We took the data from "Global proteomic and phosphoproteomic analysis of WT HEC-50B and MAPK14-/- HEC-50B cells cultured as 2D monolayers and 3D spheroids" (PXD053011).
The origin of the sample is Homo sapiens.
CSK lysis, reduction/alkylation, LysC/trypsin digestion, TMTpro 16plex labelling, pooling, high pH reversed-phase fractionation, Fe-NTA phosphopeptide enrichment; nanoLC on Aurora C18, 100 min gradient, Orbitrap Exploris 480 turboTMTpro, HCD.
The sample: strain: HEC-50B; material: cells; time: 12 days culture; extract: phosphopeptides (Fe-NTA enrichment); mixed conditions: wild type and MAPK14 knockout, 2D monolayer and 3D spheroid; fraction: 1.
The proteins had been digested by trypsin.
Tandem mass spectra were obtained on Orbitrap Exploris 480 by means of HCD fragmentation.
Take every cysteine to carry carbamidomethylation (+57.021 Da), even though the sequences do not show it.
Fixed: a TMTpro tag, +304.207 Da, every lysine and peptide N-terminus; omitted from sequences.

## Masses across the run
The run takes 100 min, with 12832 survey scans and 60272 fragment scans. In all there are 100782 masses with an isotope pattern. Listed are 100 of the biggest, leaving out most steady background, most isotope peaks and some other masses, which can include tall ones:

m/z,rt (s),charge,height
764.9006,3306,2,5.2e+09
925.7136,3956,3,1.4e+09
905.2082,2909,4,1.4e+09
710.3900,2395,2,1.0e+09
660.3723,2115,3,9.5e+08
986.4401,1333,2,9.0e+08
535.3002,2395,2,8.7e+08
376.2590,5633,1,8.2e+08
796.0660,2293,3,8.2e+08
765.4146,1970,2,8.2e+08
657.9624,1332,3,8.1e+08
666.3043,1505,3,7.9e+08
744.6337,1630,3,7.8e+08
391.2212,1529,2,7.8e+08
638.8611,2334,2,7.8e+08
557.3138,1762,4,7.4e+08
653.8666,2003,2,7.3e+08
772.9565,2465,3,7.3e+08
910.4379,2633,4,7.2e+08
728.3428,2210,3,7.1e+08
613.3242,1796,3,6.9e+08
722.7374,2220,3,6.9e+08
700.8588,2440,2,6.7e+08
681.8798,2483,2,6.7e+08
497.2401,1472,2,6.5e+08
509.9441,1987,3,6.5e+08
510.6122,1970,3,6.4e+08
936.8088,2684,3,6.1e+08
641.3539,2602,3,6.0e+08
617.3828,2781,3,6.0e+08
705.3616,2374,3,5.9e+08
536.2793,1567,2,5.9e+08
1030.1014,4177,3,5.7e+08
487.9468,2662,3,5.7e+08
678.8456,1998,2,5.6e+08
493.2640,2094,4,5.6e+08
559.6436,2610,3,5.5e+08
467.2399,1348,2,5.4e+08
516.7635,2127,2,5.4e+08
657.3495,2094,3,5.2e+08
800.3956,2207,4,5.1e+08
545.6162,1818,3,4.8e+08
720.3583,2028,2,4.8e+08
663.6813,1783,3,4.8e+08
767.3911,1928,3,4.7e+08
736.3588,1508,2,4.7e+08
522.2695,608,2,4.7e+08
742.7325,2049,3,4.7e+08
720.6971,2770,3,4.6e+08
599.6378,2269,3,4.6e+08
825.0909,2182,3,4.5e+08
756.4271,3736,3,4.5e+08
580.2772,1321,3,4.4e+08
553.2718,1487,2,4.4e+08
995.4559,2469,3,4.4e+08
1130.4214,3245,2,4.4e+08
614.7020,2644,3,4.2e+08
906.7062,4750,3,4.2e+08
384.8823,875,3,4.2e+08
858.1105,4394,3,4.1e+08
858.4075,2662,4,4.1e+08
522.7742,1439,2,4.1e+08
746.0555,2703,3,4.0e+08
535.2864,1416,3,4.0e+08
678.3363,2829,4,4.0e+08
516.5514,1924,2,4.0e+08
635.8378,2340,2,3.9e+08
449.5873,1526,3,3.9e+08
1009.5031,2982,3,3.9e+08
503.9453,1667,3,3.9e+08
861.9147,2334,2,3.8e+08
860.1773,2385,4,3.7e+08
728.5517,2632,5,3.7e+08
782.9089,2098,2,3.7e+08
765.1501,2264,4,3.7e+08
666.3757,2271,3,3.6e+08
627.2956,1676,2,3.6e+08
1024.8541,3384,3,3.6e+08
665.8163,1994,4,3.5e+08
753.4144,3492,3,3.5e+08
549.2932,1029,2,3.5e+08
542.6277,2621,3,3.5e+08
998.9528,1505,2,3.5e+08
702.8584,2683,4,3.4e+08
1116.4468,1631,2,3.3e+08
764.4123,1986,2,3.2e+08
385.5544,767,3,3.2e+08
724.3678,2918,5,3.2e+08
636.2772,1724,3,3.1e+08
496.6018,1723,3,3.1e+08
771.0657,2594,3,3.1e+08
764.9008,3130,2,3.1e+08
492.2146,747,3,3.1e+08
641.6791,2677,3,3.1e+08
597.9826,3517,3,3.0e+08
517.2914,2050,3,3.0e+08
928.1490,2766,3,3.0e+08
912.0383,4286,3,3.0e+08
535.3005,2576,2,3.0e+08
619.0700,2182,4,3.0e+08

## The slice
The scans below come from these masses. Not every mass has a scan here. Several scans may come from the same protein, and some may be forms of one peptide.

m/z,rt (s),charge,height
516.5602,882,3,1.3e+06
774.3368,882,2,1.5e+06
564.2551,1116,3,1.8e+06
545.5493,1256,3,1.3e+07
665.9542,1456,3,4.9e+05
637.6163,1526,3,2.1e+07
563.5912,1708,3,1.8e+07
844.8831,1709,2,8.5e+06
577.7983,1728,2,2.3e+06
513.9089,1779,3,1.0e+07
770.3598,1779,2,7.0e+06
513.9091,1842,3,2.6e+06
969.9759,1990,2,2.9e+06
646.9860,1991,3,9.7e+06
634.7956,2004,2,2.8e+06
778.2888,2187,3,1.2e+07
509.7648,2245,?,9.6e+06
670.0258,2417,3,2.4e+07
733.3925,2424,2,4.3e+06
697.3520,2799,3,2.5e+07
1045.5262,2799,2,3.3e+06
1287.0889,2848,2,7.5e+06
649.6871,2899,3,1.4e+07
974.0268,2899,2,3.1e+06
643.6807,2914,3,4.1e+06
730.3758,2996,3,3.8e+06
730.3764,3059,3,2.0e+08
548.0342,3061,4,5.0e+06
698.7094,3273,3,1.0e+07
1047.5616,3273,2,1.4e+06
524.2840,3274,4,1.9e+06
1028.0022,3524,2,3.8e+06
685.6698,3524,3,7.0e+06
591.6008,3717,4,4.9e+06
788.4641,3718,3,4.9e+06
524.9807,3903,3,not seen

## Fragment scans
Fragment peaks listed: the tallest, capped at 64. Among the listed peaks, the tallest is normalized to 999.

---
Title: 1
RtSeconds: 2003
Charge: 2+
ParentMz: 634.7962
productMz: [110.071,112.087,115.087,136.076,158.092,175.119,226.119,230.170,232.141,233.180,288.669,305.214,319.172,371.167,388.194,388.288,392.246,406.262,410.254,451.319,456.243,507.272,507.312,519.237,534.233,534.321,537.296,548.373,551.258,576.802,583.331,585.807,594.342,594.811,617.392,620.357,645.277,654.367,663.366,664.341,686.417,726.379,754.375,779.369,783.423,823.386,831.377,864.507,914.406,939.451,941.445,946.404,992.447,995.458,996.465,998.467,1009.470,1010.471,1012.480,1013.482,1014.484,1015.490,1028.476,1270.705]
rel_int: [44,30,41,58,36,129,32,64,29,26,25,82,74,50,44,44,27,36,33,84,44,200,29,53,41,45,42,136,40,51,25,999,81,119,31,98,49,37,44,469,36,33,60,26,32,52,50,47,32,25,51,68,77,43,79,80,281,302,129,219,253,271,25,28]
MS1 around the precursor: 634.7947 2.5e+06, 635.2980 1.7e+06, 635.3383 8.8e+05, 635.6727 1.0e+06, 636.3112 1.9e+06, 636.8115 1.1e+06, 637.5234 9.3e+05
Possible peptides:
  SDLYS(+79.97)SGR - probable
Fragment matches: 175.119 = y1, 232.141 = y2, 319.172 = y3, 392.246 = b1, 507.272 = b2, 620.357 = b3, 783.423 = b4, 158.092 = y1-17, 388.194 = y4-98, 551.258 = y5-98, 664.341 = y6-98, 779.369 = y7-98, 585.807 = parent-98^2, 112.087 = R-17 immonium, 136.076 = Y immonium, 305.214 = whole tag

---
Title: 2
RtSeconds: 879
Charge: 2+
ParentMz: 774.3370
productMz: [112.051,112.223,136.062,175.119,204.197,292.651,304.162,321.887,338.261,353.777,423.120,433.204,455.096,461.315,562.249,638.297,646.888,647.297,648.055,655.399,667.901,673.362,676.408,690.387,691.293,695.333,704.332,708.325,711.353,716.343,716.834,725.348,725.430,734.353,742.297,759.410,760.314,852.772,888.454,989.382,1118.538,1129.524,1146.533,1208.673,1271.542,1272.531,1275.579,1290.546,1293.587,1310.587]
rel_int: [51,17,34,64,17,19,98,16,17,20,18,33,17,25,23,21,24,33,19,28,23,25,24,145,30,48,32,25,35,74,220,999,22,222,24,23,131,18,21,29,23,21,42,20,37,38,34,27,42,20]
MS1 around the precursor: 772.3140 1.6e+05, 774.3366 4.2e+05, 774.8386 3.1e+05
Possible peptides:
  RNDS(+79.97)EEEER - confident
Fragment matches: 175.119 = y1, 304.162 = y2, 433.204 = y3, 562.249 = y4, 691.293 = y5, 461.315 = b1, 690.387 = b3, 760.314 = y6-98, 989.382 = y8-98, 673.362 = b3-17, 759.410 = b4-98, 888.454 = b5-98, 1146.533 = b7-98, 1275.579 = b8-98, 638.297 = b8-98^2, 725.348 = parent-98^2

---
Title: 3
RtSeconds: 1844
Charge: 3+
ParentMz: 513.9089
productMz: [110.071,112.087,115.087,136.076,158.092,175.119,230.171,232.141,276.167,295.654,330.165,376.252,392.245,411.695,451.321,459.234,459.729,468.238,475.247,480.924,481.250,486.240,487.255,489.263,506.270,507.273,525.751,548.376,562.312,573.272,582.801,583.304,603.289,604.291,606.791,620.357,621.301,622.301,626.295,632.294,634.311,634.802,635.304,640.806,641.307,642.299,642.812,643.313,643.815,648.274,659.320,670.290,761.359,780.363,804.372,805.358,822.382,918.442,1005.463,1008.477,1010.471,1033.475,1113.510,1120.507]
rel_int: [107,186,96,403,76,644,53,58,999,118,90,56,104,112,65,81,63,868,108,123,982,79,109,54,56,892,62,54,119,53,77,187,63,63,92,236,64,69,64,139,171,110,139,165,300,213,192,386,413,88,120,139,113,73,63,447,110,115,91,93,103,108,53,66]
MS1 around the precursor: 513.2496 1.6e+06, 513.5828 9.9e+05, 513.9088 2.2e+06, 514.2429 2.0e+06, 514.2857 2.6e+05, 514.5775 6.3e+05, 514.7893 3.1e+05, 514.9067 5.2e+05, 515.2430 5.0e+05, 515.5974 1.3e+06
Against scan 1, this peptide measures about 271.13 Da heavier. Shared peaks include that scan's b1, b2, b3 and y1.
Possible peptides:
  SDLYS(+79.97)SGRDR - probable
Fragment matches: 175.119 = y1, 295.654 = y5^2, 392.245 = b1, 507.273 = b2, 620.357 = b3, 158.092 = y1-17, 486.240 = y4-17, 573.272 = y5-17, 659.320 = y6-98, 330.165 = y6-98^2, 822.382 = y7-98, 411.695 = y7-98^2, 468.238 = y8-98^2, 525.751 = y9-98^2, 489.263 = b2-18, 634.311 = b9-98^2, 481.250 = parent-98^3, 112.087 = R-17 immonium, 136.076 = Y immonium

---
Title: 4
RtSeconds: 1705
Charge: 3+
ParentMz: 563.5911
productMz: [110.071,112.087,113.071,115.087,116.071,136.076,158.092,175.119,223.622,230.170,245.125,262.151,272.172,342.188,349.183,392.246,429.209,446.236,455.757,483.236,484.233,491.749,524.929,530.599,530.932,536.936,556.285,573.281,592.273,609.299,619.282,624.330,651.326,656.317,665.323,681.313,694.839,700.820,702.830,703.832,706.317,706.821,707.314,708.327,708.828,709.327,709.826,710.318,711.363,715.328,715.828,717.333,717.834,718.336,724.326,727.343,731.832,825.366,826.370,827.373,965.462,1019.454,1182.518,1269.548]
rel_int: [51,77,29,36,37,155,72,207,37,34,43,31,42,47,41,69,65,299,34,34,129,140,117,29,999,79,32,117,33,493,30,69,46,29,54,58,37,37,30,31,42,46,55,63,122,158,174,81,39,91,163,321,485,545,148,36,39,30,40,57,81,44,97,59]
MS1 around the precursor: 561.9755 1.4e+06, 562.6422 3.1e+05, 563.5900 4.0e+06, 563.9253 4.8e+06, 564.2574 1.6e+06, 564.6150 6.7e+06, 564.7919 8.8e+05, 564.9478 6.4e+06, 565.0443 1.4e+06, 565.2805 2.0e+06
Possible peptides:
  SYS(+79.97)SRDYPSSR - probable
Fragment matches: 175.119 = y1, 262.151 = y2, 349.183 = y3, 446.236 = y4, 223.622 = y4^2, 609.299 = y5, 724.326 = y6, 484.233 = y8^2, 392.246 = b1, 158.092 = y1-17, 245.125 = y2-17, 429.209 = y4-17, 592.273 = y5-17, 706.317 = y6-18, 624.330 = b3-98, 711.363 = b4-98, 491.749 = b6-98^2, 573.281 = b7-98^2, 665.323 = b9-98^2, 530.932 = parent-98^3, 112.087 = R-17 immonium, 136.076 = Y immonium

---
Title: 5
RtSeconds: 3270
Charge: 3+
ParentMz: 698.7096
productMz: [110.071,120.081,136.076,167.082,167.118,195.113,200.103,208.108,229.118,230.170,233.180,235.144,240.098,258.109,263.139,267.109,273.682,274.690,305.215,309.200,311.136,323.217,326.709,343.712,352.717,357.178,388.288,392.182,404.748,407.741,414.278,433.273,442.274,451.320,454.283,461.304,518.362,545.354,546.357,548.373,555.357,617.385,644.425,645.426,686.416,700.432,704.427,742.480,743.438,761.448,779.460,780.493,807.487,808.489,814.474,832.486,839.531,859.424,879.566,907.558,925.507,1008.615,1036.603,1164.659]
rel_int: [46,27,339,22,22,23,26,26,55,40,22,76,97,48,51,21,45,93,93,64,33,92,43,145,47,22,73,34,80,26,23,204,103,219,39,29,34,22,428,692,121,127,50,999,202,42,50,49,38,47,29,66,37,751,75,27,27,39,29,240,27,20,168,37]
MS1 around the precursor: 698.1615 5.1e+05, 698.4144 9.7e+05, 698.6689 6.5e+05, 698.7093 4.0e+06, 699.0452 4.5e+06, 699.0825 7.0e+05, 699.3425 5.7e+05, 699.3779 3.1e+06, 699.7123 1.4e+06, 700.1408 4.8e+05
Possible peptides:
  QLVYVEQAGSS(+79.97)PK - confident
Fragment matches: 451.320 = y1, 548.373 = y2, 274.690 = y2^2, 859.424 = y5, 433.273 = b1, 546.357 = b2, 645.426 = b3, 808.489 = b4, 907.558 = b5, 1036.603 = b6, 1164.659 = b7, 309.200 = y3-98^2, 704.427 = y4-98, 352.717 = y4-98^2, 761.448 = y5-98, 832.486 = y6-98, 518.362 = a2, 780.493 = a4, 879.566 = a5, 200.103 = internal QA, 229.118 = internal VE, 235.144 = internal VY-28, 240.098 = internal EQ-18, 258.109 = internal EQ, 263.139 = internal VY, 357.178 = internal VEQ, 392.182 = internal YVE, 136.076 = Y immonium, 305.215 = whole tag

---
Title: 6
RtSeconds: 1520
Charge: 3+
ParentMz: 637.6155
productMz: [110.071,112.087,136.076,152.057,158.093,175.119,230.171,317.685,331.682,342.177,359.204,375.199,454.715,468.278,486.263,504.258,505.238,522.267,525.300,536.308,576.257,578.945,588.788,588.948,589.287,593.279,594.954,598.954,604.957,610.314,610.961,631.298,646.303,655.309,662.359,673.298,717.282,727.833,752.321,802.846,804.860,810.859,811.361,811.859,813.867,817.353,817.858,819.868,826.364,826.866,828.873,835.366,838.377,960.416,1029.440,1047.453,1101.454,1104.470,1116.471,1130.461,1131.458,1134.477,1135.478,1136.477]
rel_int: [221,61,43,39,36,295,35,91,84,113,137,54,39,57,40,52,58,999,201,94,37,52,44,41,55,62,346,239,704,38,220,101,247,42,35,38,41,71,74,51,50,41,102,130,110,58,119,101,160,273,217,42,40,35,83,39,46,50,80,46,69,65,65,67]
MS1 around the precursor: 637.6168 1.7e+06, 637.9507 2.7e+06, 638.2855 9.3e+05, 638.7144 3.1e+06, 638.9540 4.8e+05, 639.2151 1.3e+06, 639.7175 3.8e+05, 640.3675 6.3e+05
Possible peptides:
  YGHSS(+79.97)SRDDYPSR - possible
  YGHSSS(+79.97)RDDYPSR - possible
  YGHS(+79.97)SSRDDYPSR - unlikely
Fragment matches for the first candidate: 175.119 = y1, 359.204 = y3, 522.267 = y4, 752.321 = y6, 454.715 = y7^2, 468.278 = b1, 525.300 = b2, 662.359 = b3, 331.682 = b3^2, 375.199 = b4^2, 158.093 = y1-17, 342.177 = y3-17, 504.258 = y4-18, 505.238 = y4-17, 576.257 = y10-98^2, 673.298 = y12-98^2, 588.788 = b8-98^2, 646.303 = b9-98^2, 727.833 = b10-98^2, 604.957 = parent-98^3, 110.071 = H immonium, 112.087 = R-17 immonium, 136.076 = Y immonium, 589.287 = b8-98^2 isotope

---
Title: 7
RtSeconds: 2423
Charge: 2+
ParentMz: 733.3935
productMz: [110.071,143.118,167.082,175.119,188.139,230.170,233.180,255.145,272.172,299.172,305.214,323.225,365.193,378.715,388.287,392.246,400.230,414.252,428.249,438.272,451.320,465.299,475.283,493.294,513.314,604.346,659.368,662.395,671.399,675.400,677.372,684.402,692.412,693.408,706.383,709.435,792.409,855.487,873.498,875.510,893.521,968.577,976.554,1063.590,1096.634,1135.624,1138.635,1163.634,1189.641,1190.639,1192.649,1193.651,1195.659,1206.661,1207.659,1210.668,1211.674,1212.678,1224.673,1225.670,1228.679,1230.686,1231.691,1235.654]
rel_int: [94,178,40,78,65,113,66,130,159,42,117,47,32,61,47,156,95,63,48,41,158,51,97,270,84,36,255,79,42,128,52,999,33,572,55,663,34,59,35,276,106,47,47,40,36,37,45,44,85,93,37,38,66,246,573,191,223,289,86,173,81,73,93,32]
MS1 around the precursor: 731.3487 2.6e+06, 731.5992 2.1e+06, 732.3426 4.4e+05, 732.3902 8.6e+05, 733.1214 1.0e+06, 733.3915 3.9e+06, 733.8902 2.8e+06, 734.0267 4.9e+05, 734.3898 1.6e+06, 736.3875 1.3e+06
Possible peptides:
  STPS(+79.97)PVLQPR - confident
Fragment matches: 175.119 = y1, 272.172 = y2, 400.230 = y3, 513.314 = y4, 709.435 = y6, 392.246 = b1, 493.294 = b2, 255.145 = y2-17, 692.412 = y6-17, 875.510 = y8-98, 976.554 = y9-98, 475.283 = b2-18, 659.368 = b4-98, 855.487 = b6-98, 968.577 = b7-98, 1096.634 = b8-98, 465.299 = a2, 684.402 = parent-98^2, 438.272 = internal PVLQ, 305.214 = whole tag

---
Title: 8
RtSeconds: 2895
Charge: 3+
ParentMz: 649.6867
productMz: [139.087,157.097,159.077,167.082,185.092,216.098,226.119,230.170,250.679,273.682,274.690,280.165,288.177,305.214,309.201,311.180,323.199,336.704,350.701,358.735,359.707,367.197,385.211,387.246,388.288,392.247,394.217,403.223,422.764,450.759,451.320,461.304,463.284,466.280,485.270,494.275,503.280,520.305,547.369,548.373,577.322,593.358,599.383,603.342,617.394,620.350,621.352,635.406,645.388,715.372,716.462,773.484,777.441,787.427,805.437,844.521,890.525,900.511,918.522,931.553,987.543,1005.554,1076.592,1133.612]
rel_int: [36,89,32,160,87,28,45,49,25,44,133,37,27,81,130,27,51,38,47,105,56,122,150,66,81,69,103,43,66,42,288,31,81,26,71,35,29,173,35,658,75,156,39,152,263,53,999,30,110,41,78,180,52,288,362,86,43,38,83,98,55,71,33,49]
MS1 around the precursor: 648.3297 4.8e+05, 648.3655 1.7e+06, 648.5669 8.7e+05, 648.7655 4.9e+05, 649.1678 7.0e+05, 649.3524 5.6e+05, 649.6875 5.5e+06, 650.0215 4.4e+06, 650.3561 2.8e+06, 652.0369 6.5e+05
Possible peptides:
  SAGTPSLSAGVS(+79.97)PK - confident
Fragment matches: 451.320 = y1, 548.373 = y2, 274.690 = y2^2, 715.372 = y3, 392.247 = b1, 463.284 = b2, 520.305 = b3, 621.352 = b4, 805.437 = b6, 918.522 = b7, 1005.554 = b8, 1076.592 = b9, 1133.612 = b10, 617.394 = y3-98, 309.201 = y3-98^2, 716.462 = y4-98, 358.735 = y4-98^2, 773.484 = y5-98, 387.246 = y5-98^2, 844.521 = y6-98, 422.764 = y6-98^2, 931.553 = y7-98, 466.280 = y7-98^2, 603.342 = b4-18, 787.427 = b6-18, 900.511 = b7-18, 987.543 = b8-18, 593.358 = a4, 777.441 = a6, 890.525 = a7, 157.097 = internal GV, 159.077 = internal GT, 167.082 = internal PS-18, 185.092 = internal PS, 216.098 = internal SAG, 385.211 = internal PSLS, 305.214 = whole tag

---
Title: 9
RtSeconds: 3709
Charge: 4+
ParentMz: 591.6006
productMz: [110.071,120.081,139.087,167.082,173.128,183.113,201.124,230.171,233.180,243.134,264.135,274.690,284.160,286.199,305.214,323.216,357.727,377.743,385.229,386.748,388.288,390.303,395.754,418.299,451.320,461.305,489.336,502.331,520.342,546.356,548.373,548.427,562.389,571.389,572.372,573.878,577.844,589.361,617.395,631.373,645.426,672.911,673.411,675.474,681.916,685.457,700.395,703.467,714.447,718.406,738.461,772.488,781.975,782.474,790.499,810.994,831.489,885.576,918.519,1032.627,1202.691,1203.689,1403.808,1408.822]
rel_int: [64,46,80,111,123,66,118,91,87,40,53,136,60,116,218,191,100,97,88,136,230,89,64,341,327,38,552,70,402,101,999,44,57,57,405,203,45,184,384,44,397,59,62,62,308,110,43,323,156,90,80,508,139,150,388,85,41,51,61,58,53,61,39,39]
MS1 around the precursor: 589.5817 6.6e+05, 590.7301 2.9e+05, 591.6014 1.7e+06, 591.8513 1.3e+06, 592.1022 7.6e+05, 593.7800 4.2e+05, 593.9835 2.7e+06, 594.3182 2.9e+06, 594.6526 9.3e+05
Possible peptides:
  IATISLESKS(+79.97)PPK - confident
Fragment matches: 451.320 = y1, 548.373 = y2, 274.690 = y2^2, 645.426 = y3, 323.216 = y3^2, 418.299 = b1, 489.336 = b2, 703.467 = b4, 790.499 = b5, 1032.627 = b7, 714.447 = y4-98, 357.727 = y4-98^2, 573.878 = y5-98^2, 617.395 = y6-98^2, 681.916 = y7-98^2, 738.461 = y8-98^2, 781.975 = y9-98^2, 572.372 = b3-18, 685.457 = b4-18, 772.488 = b5-18, 885.576 = b6-18, 810.994 = b10-98^2, 390.303 = a1, 562.389 = a3, 675.474 = a4, 173.128 = internal IS-28, 183.113 = internal IS-18, 201.124 = internal IS, 243.134 = internal LE, 502.331 = internal SK-18, 520.342 = internal SK, 305.214 = whole tag, 782.474 = y9-98^2 isotope

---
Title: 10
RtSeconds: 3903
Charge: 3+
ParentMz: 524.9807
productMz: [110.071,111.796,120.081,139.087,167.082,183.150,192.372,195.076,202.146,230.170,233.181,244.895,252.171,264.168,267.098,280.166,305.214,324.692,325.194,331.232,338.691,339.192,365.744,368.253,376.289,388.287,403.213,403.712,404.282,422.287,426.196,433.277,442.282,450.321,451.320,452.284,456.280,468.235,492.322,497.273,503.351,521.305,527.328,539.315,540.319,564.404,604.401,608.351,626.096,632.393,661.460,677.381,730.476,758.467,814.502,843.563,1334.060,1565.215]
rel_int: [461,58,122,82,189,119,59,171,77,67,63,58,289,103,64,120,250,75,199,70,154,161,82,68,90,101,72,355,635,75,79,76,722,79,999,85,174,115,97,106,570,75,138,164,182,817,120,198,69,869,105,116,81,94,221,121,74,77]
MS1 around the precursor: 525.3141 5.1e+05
Possible peptides:
  VVELS(+79.97)PLK - confident
Fragment matches: 451.320 = y1, 564.404 = y2, 661.460 = y3, 331.232 = y3^2, 404.282 = b1, 503.351 = b2, 632.393 = b3, 730.476 = y4-98, 365.744 = y4-98^2, 843.563 = y5-98, 422.287 = y5-98^2, 814.502 = b5-98, 376.289 = a1, 604.401 = a3, 492.322 = parent-98^3, 305.214 = whole tag

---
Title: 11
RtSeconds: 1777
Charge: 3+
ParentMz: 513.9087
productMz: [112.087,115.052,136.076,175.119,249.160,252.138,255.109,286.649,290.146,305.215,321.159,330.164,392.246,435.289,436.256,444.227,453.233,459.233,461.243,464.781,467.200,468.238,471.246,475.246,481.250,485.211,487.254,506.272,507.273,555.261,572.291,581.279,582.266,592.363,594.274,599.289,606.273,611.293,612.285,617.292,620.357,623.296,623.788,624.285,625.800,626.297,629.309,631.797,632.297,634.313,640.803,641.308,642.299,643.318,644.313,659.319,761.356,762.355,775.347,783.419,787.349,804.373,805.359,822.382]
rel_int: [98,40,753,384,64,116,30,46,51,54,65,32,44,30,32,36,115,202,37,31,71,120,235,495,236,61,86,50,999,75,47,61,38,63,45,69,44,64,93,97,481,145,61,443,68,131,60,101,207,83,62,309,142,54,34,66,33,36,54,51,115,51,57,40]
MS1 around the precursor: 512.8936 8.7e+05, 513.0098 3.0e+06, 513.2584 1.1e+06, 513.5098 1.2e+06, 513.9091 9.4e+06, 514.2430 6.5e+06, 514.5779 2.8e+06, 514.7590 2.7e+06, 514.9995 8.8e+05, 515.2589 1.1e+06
Same precursor as scan 3. A modification may sit on another residue here, which would move the fragments between the two sites. The peaks in common include scan 3's b1, b2, b3 and y1.
Possible peptides:
  SDLYSS(+79.97)GRDR - probable
Fragment matches: 175.119 = y1, 290.146 = y2, 252.138 = y4^2, 392.246 = b1, 507.273 = b2, 620.357 = b3, 783.419 = b4, 572.291 = y5-98, 286.649 = y5-98^2, 659.319 = y6-98, 330.164 = y6-98^2, 822.382 = y7-98, 468.238 = y8-98^2, 634.313 = b9-98^2, 592.363 = a3, 481.250 = parent-98^3, 112.087 = R-17 immonium, 136.076 = Y immonium, 305.215 = whole tag

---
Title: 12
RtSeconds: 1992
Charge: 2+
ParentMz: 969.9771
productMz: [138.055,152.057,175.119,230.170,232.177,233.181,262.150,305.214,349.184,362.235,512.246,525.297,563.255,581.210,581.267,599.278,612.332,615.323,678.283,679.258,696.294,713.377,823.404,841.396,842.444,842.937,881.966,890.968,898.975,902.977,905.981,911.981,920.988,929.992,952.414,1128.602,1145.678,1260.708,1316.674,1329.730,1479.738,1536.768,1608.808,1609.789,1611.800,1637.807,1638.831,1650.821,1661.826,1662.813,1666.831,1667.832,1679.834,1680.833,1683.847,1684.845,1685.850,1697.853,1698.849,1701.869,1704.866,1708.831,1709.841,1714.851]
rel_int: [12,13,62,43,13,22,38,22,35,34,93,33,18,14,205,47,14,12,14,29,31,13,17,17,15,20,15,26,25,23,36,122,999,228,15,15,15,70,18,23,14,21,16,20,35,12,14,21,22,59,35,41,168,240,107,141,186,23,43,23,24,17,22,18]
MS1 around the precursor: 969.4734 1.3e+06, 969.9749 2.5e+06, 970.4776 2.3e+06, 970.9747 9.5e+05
Possible peptides:
  GYSTKDS(+79.97)YSSR - confident
Fragment matches: 175.119 = y1, 262.150 = y2, 349.184 = y3, 512.246 = y4, 362.235 = b1, 525.297 = b2, 612.332 = b3, 713.377 = b4, 1145.678 = b5, 1260.708 = b6, 581.267 = y5-98, 696.294 = y6-98, 1128.602 = y7-98, 615.323 = y8-98^2, 1316.674 = y9-98, 1479.738 = y10-98, 1329.730 = b7-98, 920.988 = parent-98^2, 305.214 = whole tag

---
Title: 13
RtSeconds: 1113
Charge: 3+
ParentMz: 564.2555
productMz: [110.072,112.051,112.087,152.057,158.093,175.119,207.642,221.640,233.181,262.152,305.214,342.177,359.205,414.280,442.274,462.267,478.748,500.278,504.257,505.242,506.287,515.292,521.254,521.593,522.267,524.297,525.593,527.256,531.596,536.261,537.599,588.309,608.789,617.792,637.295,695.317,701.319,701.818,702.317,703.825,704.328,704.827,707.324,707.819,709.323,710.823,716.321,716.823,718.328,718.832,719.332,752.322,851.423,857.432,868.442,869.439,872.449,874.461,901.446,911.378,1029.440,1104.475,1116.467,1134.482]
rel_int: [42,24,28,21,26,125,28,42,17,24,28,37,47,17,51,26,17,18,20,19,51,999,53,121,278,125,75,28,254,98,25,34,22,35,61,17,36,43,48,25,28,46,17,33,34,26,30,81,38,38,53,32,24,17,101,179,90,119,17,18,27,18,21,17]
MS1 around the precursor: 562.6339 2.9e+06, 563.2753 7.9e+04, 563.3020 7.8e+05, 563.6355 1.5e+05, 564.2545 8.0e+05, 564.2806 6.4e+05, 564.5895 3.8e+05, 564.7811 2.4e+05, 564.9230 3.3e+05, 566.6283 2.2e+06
Possible peptides:
  HS(+79.97)SSRDDYPSR - possible
  HSS(+79.97)SRDDYPSR - unlikely
  HSSS(+79.97)RDDYPSR - unlikely
Fragment matches for the first candidate: 175.119 = y1, 262.152 = y2, 359.205 = y3, 522.267 = y4, 637.295 = y5, 752.322 = y6, 442.274 = b1, 221.640 = b1^2, 158.093 = y1-17, 342.177 = y3-17, 504.257 = y4-18, 505.242 = y4-17, 478.748 = b6-98^2, 536.261 = b7-98^2, 617.792 = b8-98^2, 414.280 = a1, 531.596 = parent-98^3, 110.072 = H immonium, 112.087 = R-17 immonium, 305.214 = whole tag

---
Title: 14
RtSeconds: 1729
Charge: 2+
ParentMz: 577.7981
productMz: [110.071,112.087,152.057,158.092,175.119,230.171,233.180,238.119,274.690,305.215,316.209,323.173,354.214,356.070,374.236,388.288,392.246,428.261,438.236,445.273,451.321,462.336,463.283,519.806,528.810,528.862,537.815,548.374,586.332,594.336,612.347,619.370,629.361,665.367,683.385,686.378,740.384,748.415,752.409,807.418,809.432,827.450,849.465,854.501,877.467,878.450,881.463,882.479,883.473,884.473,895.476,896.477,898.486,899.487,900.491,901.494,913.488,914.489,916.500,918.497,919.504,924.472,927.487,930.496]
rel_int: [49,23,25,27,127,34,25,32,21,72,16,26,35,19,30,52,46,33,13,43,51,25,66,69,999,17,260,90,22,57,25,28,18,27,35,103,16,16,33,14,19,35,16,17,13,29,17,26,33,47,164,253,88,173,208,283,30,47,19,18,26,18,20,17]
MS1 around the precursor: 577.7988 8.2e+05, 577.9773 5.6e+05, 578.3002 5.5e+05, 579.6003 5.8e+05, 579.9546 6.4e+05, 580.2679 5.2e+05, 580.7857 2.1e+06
Possible peptides:
  SAPS(+79.97)GPVR - probable
  S(+79.97)APSGPVR - unlikely
Fragment matches for the first candidate: 175.119 = y1, 428.261 = y4, 392.246 = b1, 463.283 = b2, 158.092 = y1-17, 354.214 = y3-17, 594.336 = y6-98, 665.367 = y7-98, 445.273 = b2-18, 629.361 = b4-98, 686.378 = b5-98, 528.810 = parent-98^2, 112.087 = R-17 immonium, 305.215 = whole tag

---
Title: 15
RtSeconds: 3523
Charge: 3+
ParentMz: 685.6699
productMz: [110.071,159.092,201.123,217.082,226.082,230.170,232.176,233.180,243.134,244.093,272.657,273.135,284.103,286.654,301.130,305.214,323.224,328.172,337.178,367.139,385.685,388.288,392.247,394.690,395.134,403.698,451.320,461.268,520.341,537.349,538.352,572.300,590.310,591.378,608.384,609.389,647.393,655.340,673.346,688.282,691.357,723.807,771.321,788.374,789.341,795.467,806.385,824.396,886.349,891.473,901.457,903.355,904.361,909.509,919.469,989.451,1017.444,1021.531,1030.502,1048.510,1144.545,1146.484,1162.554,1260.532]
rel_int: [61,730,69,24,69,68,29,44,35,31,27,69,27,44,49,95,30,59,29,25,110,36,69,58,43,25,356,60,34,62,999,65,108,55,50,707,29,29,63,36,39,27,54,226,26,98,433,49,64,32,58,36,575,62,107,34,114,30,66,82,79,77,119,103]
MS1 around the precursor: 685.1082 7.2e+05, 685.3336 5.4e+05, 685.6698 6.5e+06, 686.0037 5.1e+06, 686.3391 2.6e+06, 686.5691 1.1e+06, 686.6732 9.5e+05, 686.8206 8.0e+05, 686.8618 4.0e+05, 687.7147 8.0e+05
Possible peptides:
  SS(+79.97)ETDIENWASK - confident
Fragment matches: 451.320 = y1, 538.352 = y2, 609.389 = y3, 795.467 = y4, 909.509 = y5, 392.247 = b1, 688.282 = b3, 789.341 = b4, 904.361 = b5, 1017.444 = b6, 1146.484 = b7, 1260.532 = b8, 520.341 = y2-18, 591.378 = y3-18, 1021.531 = y6-17, 461.268 = b2-98, 590.310 = b3-98, 691.357 = b4-98, 771.321 = b4-18, 806.385 = b5-98, 886.349 = b5-18, 919.469 = b6-98, 1048.510 = b7-98, 1162.554 = b8-98, 989.451 = a6, 217.082 = internal TD, 226.082 = internal EN-18, 243.134 = internal IE, 244.093 = internal EN, 273.135 = internal NW-28, 301.130 = internal NW, 159.092 = W immonium, 305.214 = whole tag

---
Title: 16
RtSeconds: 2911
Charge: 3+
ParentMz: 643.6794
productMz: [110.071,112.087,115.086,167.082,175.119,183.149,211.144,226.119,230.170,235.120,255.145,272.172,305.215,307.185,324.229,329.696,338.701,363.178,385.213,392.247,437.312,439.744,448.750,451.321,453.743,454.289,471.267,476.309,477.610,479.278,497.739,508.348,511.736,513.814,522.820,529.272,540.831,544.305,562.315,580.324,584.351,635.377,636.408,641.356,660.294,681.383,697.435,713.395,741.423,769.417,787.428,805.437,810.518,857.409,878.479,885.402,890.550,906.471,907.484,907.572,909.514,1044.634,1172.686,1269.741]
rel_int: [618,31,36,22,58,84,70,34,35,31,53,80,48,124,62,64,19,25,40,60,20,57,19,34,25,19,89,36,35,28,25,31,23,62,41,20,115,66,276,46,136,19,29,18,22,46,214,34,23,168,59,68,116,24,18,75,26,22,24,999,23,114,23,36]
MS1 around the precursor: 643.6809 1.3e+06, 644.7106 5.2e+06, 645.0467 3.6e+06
Possible peptides:
  SST(+79.97)PQHPLLLAQPR - probable
Fragment matches: 175.119 = y1, 272.172 = y2, 471.267 = y4, 584.351 = y5, 697.435 = y6, 810.518 = y7, 907.572 = y8, 454.289 = y8^2, 1044.634 = y9, 522.820 = y9^2, 1172.686 = y10, 1269.741 = y11, 635.377 = y11^2, 392.247 = b1, 479.278 = b2, 660.294 = b3, 885.402 = b5, 511.736 = b6^2, 255.145 = y2-17, 890.550 = y8-17, 562.315 = b3-98, 787.428 = b5-98, 857.409 = a5, 183.149 = internal PL-28, 211.144 = internal PL, 226.119 = internal PQ, 235.120 = internal HP, 324.229 = internal PLL, 363.178 = internal PQH, 437.312 = internal PLLL, 508.348 = internal PLLLA, 636.408 = internal PLLLAQ, 110.071 = H immonium, 112.087 = R-17 immonium, 305.215 = whole tag

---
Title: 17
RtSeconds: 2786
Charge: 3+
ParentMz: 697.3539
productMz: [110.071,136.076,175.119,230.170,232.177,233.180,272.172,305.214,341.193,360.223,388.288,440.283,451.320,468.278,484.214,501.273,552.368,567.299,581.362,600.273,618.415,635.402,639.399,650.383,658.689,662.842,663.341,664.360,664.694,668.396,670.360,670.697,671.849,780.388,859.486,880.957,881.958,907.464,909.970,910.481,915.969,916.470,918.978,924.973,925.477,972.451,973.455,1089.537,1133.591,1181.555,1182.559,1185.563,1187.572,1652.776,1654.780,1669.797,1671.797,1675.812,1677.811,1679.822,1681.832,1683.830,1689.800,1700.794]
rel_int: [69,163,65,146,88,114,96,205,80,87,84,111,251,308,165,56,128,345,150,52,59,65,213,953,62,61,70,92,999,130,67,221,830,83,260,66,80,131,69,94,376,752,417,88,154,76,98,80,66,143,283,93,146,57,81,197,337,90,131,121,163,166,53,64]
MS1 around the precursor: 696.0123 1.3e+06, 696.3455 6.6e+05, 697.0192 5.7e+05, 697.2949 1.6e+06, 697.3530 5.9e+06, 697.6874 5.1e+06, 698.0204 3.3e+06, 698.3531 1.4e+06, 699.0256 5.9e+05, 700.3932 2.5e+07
Possible peptides:
  YLS(+79.97)PRDDGYSTK - confident
Fragment matches: 451.320 = y1, 552.368 = y2, 639.399 = y3, 859.486 = y5, 1089.537 = y7, 671.849 = y9^2, 468.278 = b1, 581.362 = b2, 662.842 = y9-18^2, 663.341 = y9-17^2, 650.383 = b3-98, 1133.591 = b7-98, 567.299 = b7-98^2, 440.283 = a1, 664.694 = parent-98^3, 484.214 = internal PRDD, 136.076 = Y immonium, 305.214 = whole tag

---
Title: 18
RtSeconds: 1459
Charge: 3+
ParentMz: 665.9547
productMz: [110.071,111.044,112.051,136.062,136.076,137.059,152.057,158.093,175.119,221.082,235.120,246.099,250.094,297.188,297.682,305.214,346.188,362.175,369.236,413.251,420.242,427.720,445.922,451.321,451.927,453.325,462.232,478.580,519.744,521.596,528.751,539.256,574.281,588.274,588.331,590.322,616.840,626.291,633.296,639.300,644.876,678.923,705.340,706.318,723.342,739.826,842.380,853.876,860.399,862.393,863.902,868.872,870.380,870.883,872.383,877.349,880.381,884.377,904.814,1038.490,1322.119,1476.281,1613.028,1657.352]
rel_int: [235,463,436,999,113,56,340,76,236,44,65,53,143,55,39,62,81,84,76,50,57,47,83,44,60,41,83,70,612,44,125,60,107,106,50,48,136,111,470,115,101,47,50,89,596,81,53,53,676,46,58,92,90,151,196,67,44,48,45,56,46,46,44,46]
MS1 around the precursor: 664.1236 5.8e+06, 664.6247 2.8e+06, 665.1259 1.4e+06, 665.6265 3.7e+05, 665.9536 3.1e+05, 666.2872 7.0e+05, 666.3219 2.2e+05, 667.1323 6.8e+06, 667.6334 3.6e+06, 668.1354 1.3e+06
Possible peptides:
  DRDYS(+79.97)DHPSGGSYR - confident
Fragment matches: 175.119 = y1, 539.256 = y5, 626.291 = y6, 723.342 = y7, 362.175 = y7^2, 860.399 = y8, 420.242 = b1, 346.188 = b3^2, 427.720 = b4^2, 158.093 = y1-17, 705.340 = y7-18, 706.318 = y7-17, 739.826 = y13-98^2, 462.232 = b5-98^2, 1038.490 = b6-98, 519.744 = b6-98^2, 588.274 = b7-98^2, 862.393 = b13-98^2, 633.296 = parent-98^3, 235.120 = internal HP, 110.071 = H immonium, 136.076 = Y immonium, 305.214 = whole tag

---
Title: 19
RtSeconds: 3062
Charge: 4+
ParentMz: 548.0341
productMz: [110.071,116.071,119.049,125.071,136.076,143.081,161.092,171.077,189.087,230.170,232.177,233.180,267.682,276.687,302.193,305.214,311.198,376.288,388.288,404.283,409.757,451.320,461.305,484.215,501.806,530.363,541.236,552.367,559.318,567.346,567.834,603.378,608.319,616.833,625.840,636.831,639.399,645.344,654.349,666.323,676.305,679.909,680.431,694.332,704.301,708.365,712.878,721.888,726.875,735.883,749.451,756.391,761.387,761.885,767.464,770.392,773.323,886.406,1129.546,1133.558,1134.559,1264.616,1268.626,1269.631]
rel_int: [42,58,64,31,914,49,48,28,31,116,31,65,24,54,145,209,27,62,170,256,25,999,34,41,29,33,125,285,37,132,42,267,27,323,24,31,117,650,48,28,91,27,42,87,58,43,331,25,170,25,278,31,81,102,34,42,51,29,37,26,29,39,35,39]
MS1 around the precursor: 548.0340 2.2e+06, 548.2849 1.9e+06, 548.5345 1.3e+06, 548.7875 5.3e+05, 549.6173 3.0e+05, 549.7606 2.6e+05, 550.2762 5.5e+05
Compared with scan 17, the neutral mass is about 99.07 Da heavier. Shared peaks include scan 17's y1, y2 and y3. Moved by the same mass: that scan's b1 to 567.346 (b2 here), b2 to 680.431 (b3 here).
Possible peptides:
  VYLS(+79.97)PRDDGYSTK - confident
Fragment matches: 451.320 = y1, 552.367 = y2, 276.687 = y2^2, 639.399 = y3, 404.283 = b1, 567.346 = b2, 680.431 = b3, 694.332 = b9^2, 267.682 = y2-18^2, 311.198 = y3-18^2, 749.451 = b4-98, 501.806 = b6-98^2, 559.318 = b7-98^2, 616.833 = b8-98^2, 645.344 = b9-98^2, 726.875 = b10-98^2, 770.392 = b11-98^2, 376.288 = a1, 161.092 = internal ST-28, 171.077 = internal ST-18, 189.087 = internal ST, 484.215 = internal PRDD, 541.236 = internal PRDDG, 704.301 = internal PRDDGY, 136.076 = Y immonium, 305.214 = whole tag

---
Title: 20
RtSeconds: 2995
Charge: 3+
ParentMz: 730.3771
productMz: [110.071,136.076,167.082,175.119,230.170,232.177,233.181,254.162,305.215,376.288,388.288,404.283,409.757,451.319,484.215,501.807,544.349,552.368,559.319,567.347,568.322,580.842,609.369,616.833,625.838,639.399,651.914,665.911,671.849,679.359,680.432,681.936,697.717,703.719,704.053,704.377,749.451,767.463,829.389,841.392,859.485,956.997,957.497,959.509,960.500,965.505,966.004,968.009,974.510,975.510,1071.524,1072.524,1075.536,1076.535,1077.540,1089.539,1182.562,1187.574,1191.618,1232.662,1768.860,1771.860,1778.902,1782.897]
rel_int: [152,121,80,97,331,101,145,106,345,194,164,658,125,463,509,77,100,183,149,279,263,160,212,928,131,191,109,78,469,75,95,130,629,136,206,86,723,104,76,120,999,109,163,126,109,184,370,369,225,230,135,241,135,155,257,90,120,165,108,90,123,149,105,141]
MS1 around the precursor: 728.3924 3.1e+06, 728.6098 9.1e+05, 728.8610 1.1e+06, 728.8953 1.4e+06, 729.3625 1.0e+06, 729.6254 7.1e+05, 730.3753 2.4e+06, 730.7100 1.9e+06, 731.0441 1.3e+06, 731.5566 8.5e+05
The same neutral mass as scan 19, at another charge. Recurring here: scan 19's b1, b2, b3, y1, y2 and y3.
Possible peptides:
  VYLS(+79.97)PRDDGYSTK - confident
Fragment matches: 451.319 = y1, 552.368 = y2, 639.399 = y3, 859.485 = y5, 974.510 = y6, 1089.539 = y7, 671.849 = y9^2, 404.283 = b1, 567.347 = b2, 680.432 = b3, 1071.524 = y7-18, 749.451 = b4-98, 501.807 = b6-98^2, 559.319 = b7-98^2, 1232.662 = b8-98, 616.833 = b8-98^2, 376.288 = a1, 697.717 = parent-98^3, 254.162 = internal PR, 484.215 = internal PRDD, 136.076 = Y immonium, 305.215 = whole tag, 975.510 = y6 isotope

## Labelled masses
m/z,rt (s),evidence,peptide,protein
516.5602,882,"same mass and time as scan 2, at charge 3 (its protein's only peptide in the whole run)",RNDS(+79.97)EEEER,PAXBP1 (rests on one peptide)
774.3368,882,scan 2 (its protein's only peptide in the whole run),RNDS(+79.97)EEEER,PAXBP1 (rests on one peptide)
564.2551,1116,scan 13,HS(+79.97)SSRDDYPSR (site uncertain),RBMX (or a close relative)
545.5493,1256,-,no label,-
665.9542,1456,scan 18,DRDYS(+79.97)DHPSGGSYR,RBMX (or a close relative)
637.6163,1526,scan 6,YGHSS(+79.97)SRDDYPSR (site uncertain),RBMX (or a close relative)
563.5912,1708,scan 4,SYS(+79.97)SRDYPSSR,RBMX (or a close relative)
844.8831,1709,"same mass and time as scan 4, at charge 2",SYS(+79.97)SRDYPSSR,RBMX (or a close relative)
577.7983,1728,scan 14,SAPS(+79.97)GPVR (site uncertain),RBMX
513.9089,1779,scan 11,SDLYSS(+79.97)GRDR,RBMX
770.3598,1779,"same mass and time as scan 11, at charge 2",SDLYSS(+79.97)GRDR,RBMX
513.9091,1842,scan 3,SDLYS(+79.97)SGRDR,RBMX
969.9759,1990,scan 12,GYSTKDS(+79.97)YSSR,RBMX (or a close relative)
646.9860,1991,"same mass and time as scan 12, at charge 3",GYSTKDS(+79.97)YSSR,RBMX (or a close relative)
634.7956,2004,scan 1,SDLYS(+79.97)SGR,RBMX
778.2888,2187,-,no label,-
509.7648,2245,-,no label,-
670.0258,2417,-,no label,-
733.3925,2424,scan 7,STPS(+79.97)PVLQPR,DOT1L
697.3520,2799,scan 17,YLS(+79.97)PRDDGYSTK,RBMX (or a close relative)
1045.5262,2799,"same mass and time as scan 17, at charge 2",YLS(+79.97)PRDDGYSTK,RBMX (or a close relative)
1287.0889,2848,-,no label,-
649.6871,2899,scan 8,SAGTPSLSAGVS(+79.97)PK,DOT1L
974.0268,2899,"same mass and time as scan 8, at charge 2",SAGTPSLSAGVS(+79.97)PK,DOT1L
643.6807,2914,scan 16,SST(+79.97)PQHPLLLAQPR,DOT1L
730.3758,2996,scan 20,VYLS(+79.97)PRDDGYSTK,RBMX (or a close relative)
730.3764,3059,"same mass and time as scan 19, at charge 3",VYLS(+79.97)PRDDGYSTK,RBMX (or a close relative)
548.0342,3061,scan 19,VYLS(+79.97)PRDDGYSTK,RBMX (or a close relative)
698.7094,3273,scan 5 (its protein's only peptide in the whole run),QLVYVEQAGSS(+79.97)PK,ARHGAP39 (rests on one peptide)
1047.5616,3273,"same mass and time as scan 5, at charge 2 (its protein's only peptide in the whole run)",QLVYVEQAGSS(+79.97)PK,ARHGAP39 (rests on one peptide)
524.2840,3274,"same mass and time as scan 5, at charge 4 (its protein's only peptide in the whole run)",QLVYVEQAGSS(+79.97)PK,ARHGAP39 (rests on one peptide)
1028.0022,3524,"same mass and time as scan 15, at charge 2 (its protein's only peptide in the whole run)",SS(+79.97)ETDIENWASK,ARHGAP39 (rests on one peptide)
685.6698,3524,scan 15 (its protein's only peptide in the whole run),SS(+79.97)ETDIENWASK,ARHGAP39 (rests on one peptide)
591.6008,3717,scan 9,IATISLESKS(+79.97)PPK,DOT1L
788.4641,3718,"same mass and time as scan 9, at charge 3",IATISLESKS(+79.97)PPK,DOT1L
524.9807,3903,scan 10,VVELS(+79.97)PLK,DOT1L

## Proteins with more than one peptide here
- Scans 1, 3, 4, 6, 11, 12, 13, 14, 17, 18, 19 and 20: 10 peptides of RNA-binding motif protein, X chromosome (RBMX, P38159). These scans cover residues 165-172, 205-229, 246-258, 269-282 and 332-341 of its 391 residues. 7 of the peptides could also come from a close relative.
- Scans 5 and 15: 2 peptides of Rho GTPase-activating protein 39 (ARHGAP39, Q9C0H5). These scans cover residues 397-409 and 689-700 of its 1083 residues.
- Scans 7, 8, 9, 10 and 16: 5 peptides of Histone-lysine N-methyltransferase, H3 lysine-79 specific (DOT1L, Q8TEK3). These scans cover residues 293-300, 899-908, 982-995, 1093-1106 and 1204-1216 of its 1537 residues.